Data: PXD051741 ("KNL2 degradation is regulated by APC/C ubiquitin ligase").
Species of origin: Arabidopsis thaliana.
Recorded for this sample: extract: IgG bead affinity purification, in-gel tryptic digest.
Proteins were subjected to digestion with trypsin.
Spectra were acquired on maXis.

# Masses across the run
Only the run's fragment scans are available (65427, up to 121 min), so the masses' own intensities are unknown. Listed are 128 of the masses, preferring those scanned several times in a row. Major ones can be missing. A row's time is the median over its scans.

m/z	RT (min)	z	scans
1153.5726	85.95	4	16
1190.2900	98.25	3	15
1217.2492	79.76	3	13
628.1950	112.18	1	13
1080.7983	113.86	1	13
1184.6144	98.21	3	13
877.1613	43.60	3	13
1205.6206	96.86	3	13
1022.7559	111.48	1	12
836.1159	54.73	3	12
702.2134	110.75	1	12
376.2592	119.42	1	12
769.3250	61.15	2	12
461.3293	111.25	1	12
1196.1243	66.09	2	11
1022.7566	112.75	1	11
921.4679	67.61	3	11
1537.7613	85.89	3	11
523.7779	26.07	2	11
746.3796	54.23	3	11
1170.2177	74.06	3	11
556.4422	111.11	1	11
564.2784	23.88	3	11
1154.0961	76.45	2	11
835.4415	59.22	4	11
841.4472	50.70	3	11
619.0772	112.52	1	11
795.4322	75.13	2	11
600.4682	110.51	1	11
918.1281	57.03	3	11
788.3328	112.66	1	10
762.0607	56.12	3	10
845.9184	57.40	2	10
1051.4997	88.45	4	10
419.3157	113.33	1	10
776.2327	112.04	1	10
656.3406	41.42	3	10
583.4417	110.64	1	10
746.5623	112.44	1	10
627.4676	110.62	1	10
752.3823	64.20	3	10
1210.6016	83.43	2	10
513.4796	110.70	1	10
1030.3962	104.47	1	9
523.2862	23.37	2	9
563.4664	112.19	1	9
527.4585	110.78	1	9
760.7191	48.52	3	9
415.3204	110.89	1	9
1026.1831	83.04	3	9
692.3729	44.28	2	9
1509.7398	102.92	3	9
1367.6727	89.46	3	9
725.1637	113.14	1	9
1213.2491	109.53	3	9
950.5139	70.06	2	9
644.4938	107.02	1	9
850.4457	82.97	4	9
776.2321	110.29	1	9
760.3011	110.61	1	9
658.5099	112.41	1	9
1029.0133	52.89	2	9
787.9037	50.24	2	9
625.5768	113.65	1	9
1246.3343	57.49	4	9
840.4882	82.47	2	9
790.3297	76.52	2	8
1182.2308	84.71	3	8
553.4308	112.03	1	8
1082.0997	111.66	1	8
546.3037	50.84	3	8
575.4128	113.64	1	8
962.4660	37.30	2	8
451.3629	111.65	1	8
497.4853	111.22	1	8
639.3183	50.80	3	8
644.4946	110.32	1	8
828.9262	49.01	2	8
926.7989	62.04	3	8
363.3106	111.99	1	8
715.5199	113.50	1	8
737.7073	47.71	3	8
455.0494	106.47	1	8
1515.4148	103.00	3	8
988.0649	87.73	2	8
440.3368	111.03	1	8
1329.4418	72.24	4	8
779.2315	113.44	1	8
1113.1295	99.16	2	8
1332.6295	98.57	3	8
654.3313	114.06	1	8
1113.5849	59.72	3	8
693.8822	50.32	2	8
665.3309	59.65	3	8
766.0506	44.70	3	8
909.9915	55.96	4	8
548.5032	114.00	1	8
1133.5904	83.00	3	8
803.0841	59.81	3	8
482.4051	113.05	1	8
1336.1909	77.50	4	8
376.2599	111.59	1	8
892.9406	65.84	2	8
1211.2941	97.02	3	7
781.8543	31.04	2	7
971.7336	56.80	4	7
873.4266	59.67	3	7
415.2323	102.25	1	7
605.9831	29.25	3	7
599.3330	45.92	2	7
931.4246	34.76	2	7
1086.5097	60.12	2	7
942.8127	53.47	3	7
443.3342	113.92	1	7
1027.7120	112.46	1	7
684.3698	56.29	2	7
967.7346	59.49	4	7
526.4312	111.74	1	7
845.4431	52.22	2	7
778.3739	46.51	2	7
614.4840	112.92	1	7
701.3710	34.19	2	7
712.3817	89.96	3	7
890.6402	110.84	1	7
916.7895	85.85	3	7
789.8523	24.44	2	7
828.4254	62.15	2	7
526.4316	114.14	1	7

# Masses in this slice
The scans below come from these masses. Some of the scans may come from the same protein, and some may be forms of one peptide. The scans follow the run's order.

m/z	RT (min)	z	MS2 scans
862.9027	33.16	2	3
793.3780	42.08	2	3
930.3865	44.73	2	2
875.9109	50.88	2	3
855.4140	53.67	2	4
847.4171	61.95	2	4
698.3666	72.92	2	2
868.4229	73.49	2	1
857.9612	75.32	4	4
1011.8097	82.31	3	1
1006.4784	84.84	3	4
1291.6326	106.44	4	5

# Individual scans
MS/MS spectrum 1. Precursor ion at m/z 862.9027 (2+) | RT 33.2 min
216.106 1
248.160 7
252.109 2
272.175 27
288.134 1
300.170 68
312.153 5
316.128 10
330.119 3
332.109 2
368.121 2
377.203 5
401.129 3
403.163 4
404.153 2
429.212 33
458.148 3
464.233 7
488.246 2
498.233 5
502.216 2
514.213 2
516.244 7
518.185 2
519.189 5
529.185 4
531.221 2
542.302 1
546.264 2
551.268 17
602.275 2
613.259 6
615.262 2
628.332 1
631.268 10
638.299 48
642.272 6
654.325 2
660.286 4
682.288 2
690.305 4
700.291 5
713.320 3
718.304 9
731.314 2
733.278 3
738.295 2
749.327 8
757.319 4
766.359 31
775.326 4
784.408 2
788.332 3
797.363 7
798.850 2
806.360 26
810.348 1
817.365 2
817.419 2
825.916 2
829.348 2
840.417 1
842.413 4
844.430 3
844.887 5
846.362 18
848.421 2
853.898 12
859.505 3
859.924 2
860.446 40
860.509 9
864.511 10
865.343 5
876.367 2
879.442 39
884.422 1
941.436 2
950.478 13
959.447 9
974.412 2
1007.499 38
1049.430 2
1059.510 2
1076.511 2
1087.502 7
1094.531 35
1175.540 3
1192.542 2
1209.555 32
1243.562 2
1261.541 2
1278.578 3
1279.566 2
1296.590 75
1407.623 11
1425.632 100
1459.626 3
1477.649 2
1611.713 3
Call: IWESDSGALQSSSETK (secure)
From: Elongator complex protein 1 (ELP1, Q9FNA4)
Fragment assignments: 248.160 -> y2, 377.203 -> y3, 464.233 -> y4, 551.268 -> y5, 638.299 -> y6, 766.359 -> y7, 879.442 -> y8, 950.478 -> y9, 1007.499 -> y10, 1094.531 -> y11, 1209.555 -> y12, 1296.590 -> y13, 1425.632 -> y14, 713.320 -> y14++, 1611.713 -> y15, 806.360 -> y15++, 300.170 -> b2, 429.212 -> b3, 516.244 -> b4, 631.268 -> b5, 718.304 -> b6, 775.326 -> b7, 846.362 -> b8, 959.447 -> b9, 1087.502 -> b10, 1477.649 -> b14, 749.327 -> y7-NH3, 1076.511 -> y11-H2O, 1192.542 -> y12-NH3, 1278.578 -> y13-H2O, 1279.566 -> y13-NH3, 1407.623 -> y14-H2O, 498.233 -> b4-H2O, 613.259 -> b5-H2O, 700.291 -> b6-H2O, 757.319 -> b7-H2O, 941.436 -> b9-H2O, 1243.562 -> b12-H2O, 1459.626 -> b14-H2O, 272.175 -> a2, 690.305 -> a6, 1059.510 -> a10, 853.898 -> prec-H2O++, 288.134 -> WE-CO internal, 316.128 -> WE internal, 332.109 -> ESD internal, 403.163 -> WES internal, 518.185 -> WESD internal

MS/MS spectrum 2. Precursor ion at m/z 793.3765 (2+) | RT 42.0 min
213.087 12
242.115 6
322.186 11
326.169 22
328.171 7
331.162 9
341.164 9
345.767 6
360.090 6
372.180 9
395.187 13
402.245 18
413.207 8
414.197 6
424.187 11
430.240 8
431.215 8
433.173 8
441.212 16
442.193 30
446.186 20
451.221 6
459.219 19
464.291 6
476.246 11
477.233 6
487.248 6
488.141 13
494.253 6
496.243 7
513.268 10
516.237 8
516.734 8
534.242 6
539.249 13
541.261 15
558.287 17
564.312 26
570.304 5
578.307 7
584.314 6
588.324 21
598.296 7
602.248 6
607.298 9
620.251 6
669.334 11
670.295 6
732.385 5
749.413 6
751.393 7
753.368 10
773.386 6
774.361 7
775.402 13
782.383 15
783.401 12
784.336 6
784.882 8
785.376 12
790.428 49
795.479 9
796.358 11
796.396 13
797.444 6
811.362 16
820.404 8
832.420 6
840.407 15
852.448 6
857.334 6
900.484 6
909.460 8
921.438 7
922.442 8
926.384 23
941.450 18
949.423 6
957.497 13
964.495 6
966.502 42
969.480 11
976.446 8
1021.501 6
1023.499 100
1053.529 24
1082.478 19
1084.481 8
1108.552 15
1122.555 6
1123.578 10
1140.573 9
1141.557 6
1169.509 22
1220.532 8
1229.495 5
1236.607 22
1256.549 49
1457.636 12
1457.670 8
Call: KSDDSSPSIAFFER (probable)
From: Elongator complex protein 1 (ELP1, Q9FNA4)
Fragment assignments: 451.221 -> y3, 598.296 -> y4, 669.334 -> y5, 966.502 -> y8, 1053.529 -> y9, 1140.573 -> y10, 1457.670 -> y13, 331.162 -> b3, 446.186 -> b4, 620.251 -> b6, 459.219 -> b9++, 1122.555 -> y10-H2O, 602.248 -> b6-H2O

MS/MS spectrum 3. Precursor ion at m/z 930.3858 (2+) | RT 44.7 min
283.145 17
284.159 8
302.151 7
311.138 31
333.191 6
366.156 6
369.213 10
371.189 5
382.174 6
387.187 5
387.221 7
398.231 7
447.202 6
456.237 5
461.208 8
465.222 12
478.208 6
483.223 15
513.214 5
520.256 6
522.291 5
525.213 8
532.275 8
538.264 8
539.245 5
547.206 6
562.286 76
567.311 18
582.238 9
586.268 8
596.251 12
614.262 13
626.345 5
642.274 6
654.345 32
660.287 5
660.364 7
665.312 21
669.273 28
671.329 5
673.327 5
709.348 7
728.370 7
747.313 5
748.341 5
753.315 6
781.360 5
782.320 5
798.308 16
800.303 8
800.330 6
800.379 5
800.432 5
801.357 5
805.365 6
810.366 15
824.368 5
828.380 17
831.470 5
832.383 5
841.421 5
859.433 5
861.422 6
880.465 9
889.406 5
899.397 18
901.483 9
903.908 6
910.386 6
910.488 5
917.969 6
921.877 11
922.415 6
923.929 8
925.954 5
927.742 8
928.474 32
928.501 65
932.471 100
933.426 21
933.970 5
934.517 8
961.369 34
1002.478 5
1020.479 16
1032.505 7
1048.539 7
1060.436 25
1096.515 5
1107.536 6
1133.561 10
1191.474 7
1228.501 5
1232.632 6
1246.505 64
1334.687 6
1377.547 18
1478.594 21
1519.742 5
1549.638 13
Call: YFATMGEVYESGC(cam)MSK (secure)
From: Elongator complex protein 1 (ELP1, Q9FNA4)
Fragment assignments: 525.213 -> y4, 582.238 -> y5, 669.273 -> y6, 798.308 -> y7, 961.369 -> y8, 1060.436 -> y9, 1246.505 -> y11, 1377.547 -> y12, 1478.594 -> y13, 1549.638 -> y14, 311.138 -> b2, 382.174 -> b3, 483.223 -> b4, 614.262 -> b5, 800.330 -> b7, 899.397 -> b8, 1228.501 -> y11-H2O, 596.251 -> b5-H2O, 782.320 -> b7-H2O, 283.145 -> a2, 586.268 -> a5, 921.877 -> prec-NH3++

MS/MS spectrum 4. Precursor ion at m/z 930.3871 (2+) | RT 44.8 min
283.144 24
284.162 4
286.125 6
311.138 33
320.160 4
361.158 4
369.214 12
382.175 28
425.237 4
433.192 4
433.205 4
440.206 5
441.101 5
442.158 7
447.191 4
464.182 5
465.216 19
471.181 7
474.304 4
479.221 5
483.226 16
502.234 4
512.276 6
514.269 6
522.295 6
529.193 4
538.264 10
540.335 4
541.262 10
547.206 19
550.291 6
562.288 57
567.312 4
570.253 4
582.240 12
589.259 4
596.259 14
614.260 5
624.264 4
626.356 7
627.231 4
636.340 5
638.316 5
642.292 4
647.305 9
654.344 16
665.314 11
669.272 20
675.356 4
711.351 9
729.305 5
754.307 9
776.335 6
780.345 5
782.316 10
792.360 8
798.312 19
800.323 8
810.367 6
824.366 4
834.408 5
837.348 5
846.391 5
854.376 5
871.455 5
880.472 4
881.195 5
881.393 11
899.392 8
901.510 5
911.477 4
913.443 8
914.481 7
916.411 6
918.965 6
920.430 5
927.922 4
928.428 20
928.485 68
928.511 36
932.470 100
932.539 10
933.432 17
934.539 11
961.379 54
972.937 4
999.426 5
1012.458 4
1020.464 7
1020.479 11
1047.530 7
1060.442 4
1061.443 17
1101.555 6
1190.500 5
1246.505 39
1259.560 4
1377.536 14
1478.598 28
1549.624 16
Same precursor as scan 3 and at about the same time. Shared peaks include that scan's y6, y7, y8, y9, y11, y12, y13 and y14.
Call: YFATMGEVYESGC(cam)MSK (secure)
From: Elongator complex protein 1 (ELP1, Q9FNA4)
Fragment assignments: 582.240 -> y5, 669.272 -> y6, 798.312 -> y7, 961.379 -> y8, 1060.442 -> y9, 1246.505 -> y11, 1377.536 -> y12, 1478.598 -> y13, 1549.624 -> y14, 311.138 -> b2, 382.175 -> b3, 483.226 -> b4, 614.260 -> b5, 800.323 -> b7, 899.392 -> b8, 465.216 -> b4-H2O, 596.259 -> b5-H2O, 782.316 -> b7-H2O, 881.393 -> b8-H2O, 283.144 -> a2, 320.160 -> FAT internal

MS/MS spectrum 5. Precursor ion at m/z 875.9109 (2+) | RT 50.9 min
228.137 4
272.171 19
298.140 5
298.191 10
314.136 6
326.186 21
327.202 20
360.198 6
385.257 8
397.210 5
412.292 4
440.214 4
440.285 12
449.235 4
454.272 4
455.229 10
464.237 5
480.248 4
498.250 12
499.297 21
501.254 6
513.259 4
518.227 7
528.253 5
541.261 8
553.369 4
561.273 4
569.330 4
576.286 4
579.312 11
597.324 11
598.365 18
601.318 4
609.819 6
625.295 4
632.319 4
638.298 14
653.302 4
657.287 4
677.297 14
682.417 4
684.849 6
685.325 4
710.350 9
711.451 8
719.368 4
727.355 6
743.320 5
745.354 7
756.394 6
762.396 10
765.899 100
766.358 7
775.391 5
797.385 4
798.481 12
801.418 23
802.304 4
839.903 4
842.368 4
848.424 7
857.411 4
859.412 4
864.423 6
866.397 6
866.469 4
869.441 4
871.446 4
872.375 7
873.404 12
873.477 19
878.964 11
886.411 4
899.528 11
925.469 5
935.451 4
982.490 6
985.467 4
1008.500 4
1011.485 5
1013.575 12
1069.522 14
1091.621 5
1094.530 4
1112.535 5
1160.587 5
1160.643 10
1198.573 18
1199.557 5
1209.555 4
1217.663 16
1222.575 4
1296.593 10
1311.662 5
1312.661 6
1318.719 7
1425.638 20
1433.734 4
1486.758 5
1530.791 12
Call: (+26)-IWESDSGALQSSSETK (uncertain)
From: Elongator complex protein 1 (ELP1, Q9FNA4), if the peptide is right
Fragment assignments: 464.237 -> y4, 638.298 -> y6, 766.358 -> y7, 1094.530 -> y11, 1209.555 -> y12, 1296.593 -> y13, 1425.638 -> y14, 326.186 -> b2, 455.229 -> b3, 657.287 -> b5, 872.375 -> b8, 985.467 -> b9, 298.191 -> a2

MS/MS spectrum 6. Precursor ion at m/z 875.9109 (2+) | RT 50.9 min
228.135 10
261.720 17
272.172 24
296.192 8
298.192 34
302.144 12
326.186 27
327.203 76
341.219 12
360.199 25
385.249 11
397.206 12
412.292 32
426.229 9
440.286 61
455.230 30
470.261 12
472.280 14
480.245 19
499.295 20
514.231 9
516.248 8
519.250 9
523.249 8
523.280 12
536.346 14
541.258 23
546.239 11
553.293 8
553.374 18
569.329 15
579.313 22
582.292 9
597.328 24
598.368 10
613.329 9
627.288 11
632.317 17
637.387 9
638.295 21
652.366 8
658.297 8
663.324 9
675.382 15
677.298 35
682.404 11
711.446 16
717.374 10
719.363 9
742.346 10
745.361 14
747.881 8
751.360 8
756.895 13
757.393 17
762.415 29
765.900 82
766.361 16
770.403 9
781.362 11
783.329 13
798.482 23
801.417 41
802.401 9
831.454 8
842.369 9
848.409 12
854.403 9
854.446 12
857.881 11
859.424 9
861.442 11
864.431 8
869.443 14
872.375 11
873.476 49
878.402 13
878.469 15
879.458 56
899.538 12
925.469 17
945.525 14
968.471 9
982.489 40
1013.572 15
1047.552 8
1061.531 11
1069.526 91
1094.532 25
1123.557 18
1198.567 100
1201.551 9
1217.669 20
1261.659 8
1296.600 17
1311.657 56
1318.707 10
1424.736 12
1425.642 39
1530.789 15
Call: (+26)-IWESDSGALQSSSETK (uncertain)
From: Elongator complex protein 1 (ELP1, Q9FNA4), if the peptide is right
Fragment assignments: 638.295 -> y6, 766.361 -> y7, 879.458 -> y8, 1094.532 -> y11, 1296.600 -> y13, 1425.642 -> y14, 326.186 -> b2, 455.230 -> b3, 872.375 -> b8, 861.442 -> y8-H2O, 783.329 -> b7-H2O, 298.192 -> a2

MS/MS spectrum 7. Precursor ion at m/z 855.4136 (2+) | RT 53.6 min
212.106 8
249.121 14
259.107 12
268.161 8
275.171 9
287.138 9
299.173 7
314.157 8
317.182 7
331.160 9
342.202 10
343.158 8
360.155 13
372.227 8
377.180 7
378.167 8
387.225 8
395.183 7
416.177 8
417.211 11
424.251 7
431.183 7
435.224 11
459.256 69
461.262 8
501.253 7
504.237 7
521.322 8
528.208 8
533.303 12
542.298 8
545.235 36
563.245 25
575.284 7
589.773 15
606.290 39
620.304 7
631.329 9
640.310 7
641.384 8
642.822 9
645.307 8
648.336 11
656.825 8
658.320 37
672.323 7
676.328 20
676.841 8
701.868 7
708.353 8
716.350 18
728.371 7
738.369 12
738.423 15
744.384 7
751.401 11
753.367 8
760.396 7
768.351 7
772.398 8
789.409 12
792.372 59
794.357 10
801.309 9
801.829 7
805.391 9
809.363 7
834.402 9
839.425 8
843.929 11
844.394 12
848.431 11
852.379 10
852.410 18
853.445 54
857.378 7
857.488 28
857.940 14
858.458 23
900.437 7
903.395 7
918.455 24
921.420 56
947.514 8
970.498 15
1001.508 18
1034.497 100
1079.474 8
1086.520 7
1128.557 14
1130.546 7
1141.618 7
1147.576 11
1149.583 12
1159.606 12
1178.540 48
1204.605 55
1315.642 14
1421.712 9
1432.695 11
Call: EFTQGILEWM(ox)PSGAK (secure)
From: Elongator complex protein 1 (ELP1, Q9FNA4)
Fragment assignments: 275.171 -> y3, 459.256 -> y5, 606.290 -> y6, 792.372 -> y7, 921.420 -> y8, 1034.497 -> y9, 1147.576 -> y10, 1204.605 -> y11, 378.167 -> b3, 563.245 -> b5, 676.328 -> b6, 789.409 -> b7, 918.455 -> b8, 728.371 -> y7-CH4SO, 903.395 -> y8-H2O, 970.498 -> y9-CH4SO, 1130.546 -> y10-NH3, 1315.642 -> y12-NH3, 708.353 -> y13-H2O++, 259.107 -> b2-H2O, 360.155 -> b3-H2O, 545.235 -> b5-H2O, 658.320 -> b6-H2O, 900.437 -> b8-H2O, 1086.520 -> b9-H2O, 249.121 -> a2, 648.336 -> a6, 299.173 -> QGI internal, 377.180 -> FTQ internal, 542.298 -> ILEW internal

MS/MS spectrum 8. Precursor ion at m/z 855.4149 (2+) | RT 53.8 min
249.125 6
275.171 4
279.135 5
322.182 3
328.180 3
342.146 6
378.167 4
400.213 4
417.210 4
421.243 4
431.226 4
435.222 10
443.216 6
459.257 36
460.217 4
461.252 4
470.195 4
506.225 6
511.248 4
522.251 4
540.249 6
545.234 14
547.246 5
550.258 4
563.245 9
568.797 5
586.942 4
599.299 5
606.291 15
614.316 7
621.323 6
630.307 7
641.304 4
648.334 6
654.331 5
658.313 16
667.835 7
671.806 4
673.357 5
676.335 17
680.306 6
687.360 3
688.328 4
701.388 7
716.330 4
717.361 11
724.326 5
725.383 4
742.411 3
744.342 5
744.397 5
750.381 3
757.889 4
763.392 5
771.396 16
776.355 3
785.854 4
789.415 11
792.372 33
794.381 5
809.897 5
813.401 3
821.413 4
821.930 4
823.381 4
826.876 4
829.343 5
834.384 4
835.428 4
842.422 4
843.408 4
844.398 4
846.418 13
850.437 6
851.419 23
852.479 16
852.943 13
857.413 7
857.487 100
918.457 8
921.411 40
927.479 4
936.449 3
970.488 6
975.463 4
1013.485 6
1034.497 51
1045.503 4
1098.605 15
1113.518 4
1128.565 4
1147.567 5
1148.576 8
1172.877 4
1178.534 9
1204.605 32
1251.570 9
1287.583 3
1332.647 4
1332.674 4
The same precursor as scan 7 and at about the same time. Shared peaks include scan 7's b8, y3, y5, y6, y7, y8, y9 and y11.
Call: EFTQGILEWM(ox)PSGAK (secure)
From: Elongator complex protein 1 (ELP1, Q9FNA4)
Fragment assignments: 275.171 -> y3, 459.257 -> y5, 606.291 -> y6, 792.372 -> y7, 921.411 -> y8, 1034.497 -> y9, 1204.605 -> y11, 1332.674 -> y12, 717.361 -> y13++, 378.167 -> b3, 506.225 -> b4, 563.245 -> b5, 676.335 -> b6, 789.415 -> b7, 918.457 -> b8, 1251.570 -> b10, 857.413 -> y8-CH4SO, 545.234 -> b5-H2O, 658.313 -> b6-H2O, 771.396 -> b7-H2O, 249.125 -> a2, 648.334 -> a6, 846.418 -> prec-H2O++

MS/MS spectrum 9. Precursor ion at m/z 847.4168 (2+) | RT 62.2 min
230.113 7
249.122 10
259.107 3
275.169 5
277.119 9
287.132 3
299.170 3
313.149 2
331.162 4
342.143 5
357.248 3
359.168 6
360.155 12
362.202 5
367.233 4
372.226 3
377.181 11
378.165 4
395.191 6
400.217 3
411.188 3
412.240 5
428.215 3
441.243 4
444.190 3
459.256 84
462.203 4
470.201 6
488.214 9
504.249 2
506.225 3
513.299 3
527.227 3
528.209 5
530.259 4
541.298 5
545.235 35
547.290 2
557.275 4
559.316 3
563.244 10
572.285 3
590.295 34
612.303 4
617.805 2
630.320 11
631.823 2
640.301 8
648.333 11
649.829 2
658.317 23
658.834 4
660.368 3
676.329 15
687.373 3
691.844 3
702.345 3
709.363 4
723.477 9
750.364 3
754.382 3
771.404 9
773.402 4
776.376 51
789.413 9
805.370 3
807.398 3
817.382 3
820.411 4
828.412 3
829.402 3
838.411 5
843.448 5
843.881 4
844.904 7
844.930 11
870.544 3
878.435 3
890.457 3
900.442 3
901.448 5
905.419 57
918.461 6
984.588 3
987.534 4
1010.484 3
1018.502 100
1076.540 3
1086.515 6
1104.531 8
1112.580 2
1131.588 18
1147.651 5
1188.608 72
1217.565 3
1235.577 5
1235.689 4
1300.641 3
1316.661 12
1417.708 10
Relative to scan 7, the neutral mass is about 15.99 Da lighter. Shared peaks include that scan's b3, b5, b6, b7, b8, y3 and y5. Moved by the same mass: that scan's y6 to 590.295, y7 to 776.376, y8 to 905.419, y9 to 1018.502, y10 to 1131.588.
Call: EFTQGILEWMPSGAK (secure)
From: Elongator complex protein 1 (ELP1, Q9FNA4)
Fragment assignments: 275.169 -> y3, 362.202 -> y4, 459.256 -> y5, 590.295 -> y6, 776.376 -> y7, 905.419 -> y8, 1018.502 -> y9, 1131.588 -> y10, 1188.608 -> y11, 1316.661 -> y12, 658.834 -> y12++, 1417.708 -> y13, 709.363 -> y13++, 277.119 -> b2, 378.165 -> b3, 506.225 -> b4, 563.244 -> b5, 676.329 -> b6, 789.413 -> b7, 918.461 -> b8, 1104.531 -> b9, 1235.577 -> b10, 441.243 -> y5-H2O, 572.285 -> y6-H2O, 649.829 -> y12-H2O++, 259.107 -> b2-H2O, 360.155 -> b3-H2O, 488.214 -> b4-H2O, 545.235 -> b5-H2O, 658.317 -> b6-H2O, 771.404 -> b7-H2O, 900.442 -> b8-H2O, 1086.515 -> b9-H2O, 1217.565 -> b10-H2O, 249.122 -> a2, 648.333 -> a6, 890.457 -> a8, 1076.540 -> a9, 838.411 -> prec-H2O++, 230.113 -> TQ internal, 287.132 -> TQG internal, 299.170 -> QGI internal, 313.149 -> PSGA internal, 377.181 -> FTQ internal, 400.217 -> TQGI internal

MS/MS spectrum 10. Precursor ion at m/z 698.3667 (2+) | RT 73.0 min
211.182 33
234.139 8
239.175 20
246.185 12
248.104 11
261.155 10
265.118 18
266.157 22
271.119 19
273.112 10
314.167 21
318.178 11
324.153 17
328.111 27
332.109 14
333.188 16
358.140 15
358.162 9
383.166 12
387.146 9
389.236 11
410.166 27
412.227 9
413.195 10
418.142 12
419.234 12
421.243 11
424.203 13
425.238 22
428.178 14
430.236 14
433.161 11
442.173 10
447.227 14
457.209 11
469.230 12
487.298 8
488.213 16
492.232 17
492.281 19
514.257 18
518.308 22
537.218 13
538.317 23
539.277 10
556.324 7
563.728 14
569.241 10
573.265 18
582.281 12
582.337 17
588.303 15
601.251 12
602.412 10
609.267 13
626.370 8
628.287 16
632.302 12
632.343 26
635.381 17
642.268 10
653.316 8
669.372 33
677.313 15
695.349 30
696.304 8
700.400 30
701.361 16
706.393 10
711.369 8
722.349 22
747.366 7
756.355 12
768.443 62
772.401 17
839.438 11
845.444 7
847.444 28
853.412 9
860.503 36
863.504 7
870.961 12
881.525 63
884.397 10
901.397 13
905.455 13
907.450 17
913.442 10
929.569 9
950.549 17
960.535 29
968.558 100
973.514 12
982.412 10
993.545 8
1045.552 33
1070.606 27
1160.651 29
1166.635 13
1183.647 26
Call: DPNTSLVSFLFR (secure)
From: 4-coumarate--CoA ligase-like 7 (4CLL7, Q9M0X9)
Fragment assignments: 582.337 -> y4, 669.372 -> y5, 768.443 -> y6, 881.525 -> y7, 968.558 -> y8, 1183.647 -> y10, 428.178 -> b4, 950.549 -> y8-H2O, 632.343 -> y11-NH3++, 410.166 -> b4-H2O

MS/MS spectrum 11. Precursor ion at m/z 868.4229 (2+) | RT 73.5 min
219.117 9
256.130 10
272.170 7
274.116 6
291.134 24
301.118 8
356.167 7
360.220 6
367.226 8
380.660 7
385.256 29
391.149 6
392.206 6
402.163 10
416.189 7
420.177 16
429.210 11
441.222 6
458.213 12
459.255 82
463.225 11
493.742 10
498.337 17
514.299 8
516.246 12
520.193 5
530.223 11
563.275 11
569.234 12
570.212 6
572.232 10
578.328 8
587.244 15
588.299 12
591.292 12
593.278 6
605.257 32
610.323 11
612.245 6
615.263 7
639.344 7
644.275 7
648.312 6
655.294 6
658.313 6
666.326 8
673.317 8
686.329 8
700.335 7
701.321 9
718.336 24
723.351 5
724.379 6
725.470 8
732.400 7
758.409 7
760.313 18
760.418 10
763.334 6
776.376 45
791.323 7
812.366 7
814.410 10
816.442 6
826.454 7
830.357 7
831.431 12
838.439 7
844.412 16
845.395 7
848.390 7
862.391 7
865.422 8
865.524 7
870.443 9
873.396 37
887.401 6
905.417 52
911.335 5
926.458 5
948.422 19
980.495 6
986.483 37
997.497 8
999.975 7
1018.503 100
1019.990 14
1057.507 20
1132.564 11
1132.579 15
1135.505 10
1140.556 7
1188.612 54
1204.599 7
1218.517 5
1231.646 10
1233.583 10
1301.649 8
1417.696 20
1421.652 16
Relative to scan 9, the neutral mass is about 42.01 Da heavier. Shared peaks include that scan's y5, y7, y8, y9 and y11. Shifted by that mass: that scan's b3 to 420.177, b5 to 605.257, b6 to 718.336, b7 to 831.431.
Call: (ac)-EFTQGILEWMPSGAK (favoured)
From: Elongator complex protein 1 (ELP1, Q9FNA4), if the peptide is right
Fragment assignments: 459.255 -> y5, 776.376 -> y7, 905.417 -> y8, 1018.503 -> y9, 1188.612 -> y11, 420.177 -> b3, 605.257 -> b5, 718.336 -> b6, 831.431 -> b7, 887.401 -> y8-H2O, 301.118 -> b2-H2O, 402.163 -> b3-H2O, 530.223 -> b4-H2O, 587.244 -> b5-H2O, 700.335 -> b6-H2O, 701.321 -> b6-NH3, 291.134 -> a2, 429.210 -> LEW internal

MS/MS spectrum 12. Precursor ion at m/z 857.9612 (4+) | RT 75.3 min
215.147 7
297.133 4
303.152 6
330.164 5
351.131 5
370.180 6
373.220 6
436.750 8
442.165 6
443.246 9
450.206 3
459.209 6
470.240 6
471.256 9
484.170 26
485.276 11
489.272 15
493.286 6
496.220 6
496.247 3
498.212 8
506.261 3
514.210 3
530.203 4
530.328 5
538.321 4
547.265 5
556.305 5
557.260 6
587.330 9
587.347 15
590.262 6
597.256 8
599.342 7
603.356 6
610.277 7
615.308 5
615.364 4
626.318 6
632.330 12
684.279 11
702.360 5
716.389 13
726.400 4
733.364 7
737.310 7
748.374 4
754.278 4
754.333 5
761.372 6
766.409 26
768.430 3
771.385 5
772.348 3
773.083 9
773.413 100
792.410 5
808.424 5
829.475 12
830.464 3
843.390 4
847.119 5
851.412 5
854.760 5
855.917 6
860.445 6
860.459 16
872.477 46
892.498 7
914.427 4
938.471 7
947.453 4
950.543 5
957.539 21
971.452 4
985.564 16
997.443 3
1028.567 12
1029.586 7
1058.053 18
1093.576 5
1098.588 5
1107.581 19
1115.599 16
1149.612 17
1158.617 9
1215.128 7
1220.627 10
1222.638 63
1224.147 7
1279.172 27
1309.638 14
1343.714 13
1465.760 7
Call: ESLLIGTSHGLLLVHNVESDVTELVGNIEGGVK (probable)
From: Elongator complex protein 1 (ELP1, Q9FNA4)
Fragment assignments: 489.272 -> y5, 716.389 -> y7, 773.413 -> y8, 872.477 -> y9, 436.750 -> y9++, 985.564 -> y10, 493.286 -> y10++, 330.164 -> b3, 443.246 -> b4, 892.498 -> b17++, 1058.053 -> b20++, 1107.581 -> b21++, 1222.638 -> b23++, 1279.172 -> b24++, 471.256 -> y5-H2O, 538.321 -> b5-H2O, 1098.588 -> b21-H2O++, 1149.612 -> b22-NH3++

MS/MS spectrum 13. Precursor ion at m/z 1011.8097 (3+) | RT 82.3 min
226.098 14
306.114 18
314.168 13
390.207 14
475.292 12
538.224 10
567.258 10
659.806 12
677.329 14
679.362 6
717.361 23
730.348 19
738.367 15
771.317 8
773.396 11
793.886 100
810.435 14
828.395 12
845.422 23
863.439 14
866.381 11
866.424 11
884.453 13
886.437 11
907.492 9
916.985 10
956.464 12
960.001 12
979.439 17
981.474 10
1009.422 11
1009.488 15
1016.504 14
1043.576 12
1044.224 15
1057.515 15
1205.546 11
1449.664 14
Call: SAM(ox)PVEVC(cam)SIDIEPGDFITAFDYLAEK (uncertain)
From: Elongator complex protein 1 (ELP1, Q9FNA4), if the peptide is right
Fragment assignments: 738.367 -> y6, 956.464 -> y8, 1057.515 -> y9, 793.886 -> y14++, 306.114 -> b3, 730.348 -> b7, 314.168 -> LAE internal

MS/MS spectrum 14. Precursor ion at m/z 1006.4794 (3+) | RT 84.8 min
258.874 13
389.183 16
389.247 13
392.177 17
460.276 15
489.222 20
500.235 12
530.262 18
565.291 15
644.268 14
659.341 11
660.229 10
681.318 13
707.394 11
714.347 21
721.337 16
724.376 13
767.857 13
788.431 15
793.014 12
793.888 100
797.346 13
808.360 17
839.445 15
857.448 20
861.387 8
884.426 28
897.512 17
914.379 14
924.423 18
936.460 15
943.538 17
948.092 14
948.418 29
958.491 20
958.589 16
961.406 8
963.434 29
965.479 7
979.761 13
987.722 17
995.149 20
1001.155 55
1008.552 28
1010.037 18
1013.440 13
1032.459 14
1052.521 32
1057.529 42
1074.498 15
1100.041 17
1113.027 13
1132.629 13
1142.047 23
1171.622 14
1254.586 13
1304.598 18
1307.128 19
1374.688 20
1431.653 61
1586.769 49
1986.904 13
Call: SAMPVEVC(cam)SIDIEPGDFITAFDYLAEK (probable)
From: Elongator complex protein 1 (ELP1, Q9FNA4)
Fragment assignments: 460.276 -> y4, 1057.529 -> y9, 659.341 -> y11++, 1586.769 -> y14, 793.888 -> y14++, 714.347 -> b7, 961.406 -> b9, 1074.498 -> b10, 1431.653 -> b13, 721.337 -> y6-NH3, 1307.128 -> y23-H2O++, 530.262 -> PGDFI internal

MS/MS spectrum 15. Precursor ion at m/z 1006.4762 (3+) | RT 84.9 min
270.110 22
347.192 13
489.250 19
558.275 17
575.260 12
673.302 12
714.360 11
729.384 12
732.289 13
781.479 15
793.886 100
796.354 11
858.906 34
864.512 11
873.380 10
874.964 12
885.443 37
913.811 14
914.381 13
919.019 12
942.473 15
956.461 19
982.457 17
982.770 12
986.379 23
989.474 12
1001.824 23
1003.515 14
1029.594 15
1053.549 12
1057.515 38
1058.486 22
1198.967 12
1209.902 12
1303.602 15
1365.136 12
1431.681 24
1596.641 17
Same precursor as scan 14 and at about the same time. Recurring here: that scan's b7, y9 and y14++.
Call: SAMPVEVC(cam)SIDIEPGDFITAFDYLAEK (uncertain)
From: Elongator complex protein 1 (ELP1, Q9FNA4), if the peptide is right
Fragment assignments: 347.192 -> y3, 885.443 -> y7, 956.461 -> y8, 1057.515 -> y9, 793.886 -> y14++, 714.360 -> b7

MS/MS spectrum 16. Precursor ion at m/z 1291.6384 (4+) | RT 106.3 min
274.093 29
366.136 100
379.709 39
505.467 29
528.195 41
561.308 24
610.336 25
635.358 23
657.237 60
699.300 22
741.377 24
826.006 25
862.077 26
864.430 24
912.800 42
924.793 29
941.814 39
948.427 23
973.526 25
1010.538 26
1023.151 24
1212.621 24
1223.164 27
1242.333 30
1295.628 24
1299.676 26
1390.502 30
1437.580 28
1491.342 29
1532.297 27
Call: no reliable match

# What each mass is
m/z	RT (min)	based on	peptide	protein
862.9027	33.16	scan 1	IWESDSGALQSSSETK	ELP1
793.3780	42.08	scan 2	KSDDSSPSIAFFER	ELP1
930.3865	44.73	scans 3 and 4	YFATMGEVYESGC(cam)MSK	ELP1
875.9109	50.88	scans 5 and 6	(+26)-IWESDSGALQSSSETK (only a guess)	ELP1, if the peptide is right
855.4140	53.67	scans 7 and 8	EFTQGILEWM(ox)PSGAK	ELP1
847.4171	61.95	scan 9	EFTQGILEWMPSGAK	ELP1
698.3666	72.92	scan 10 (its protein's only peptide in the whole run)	DPNTSLVSFLFR	4CLL7 (rests on one peptide)
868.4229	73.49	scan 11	(ac)-EFTQGILEWMPSGAK (uncertain)	ELP1, if the peptide is right
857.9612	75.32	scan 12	ESLLIGTSHGLLLVHNVESDVTELVGNIEGGVK	ELP1
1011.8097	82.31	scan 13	SAM(ox)PVEVC(cam)SIDIEPGDFITAFDYLAEK (uncertain)	ELP1, if the peptide is right
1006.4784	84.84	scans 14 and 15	SAMPVEVC(cam)SIDIEPGDFITAFDYLAEK	ELP1
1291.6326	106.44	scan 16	not assigned	-

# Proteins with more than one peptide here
- Scans 1, 2, 3, 4, 7, 8, 9, 12 and 14: 6 peptides of Elongator complex protein 1 (ELP1, Q9FNA4). These scans cover residues 61-120, 187-202, 206-236 and 244-257 of its 1319 residues. Scans 5, 6, 11, 13 and 15 may belong here too.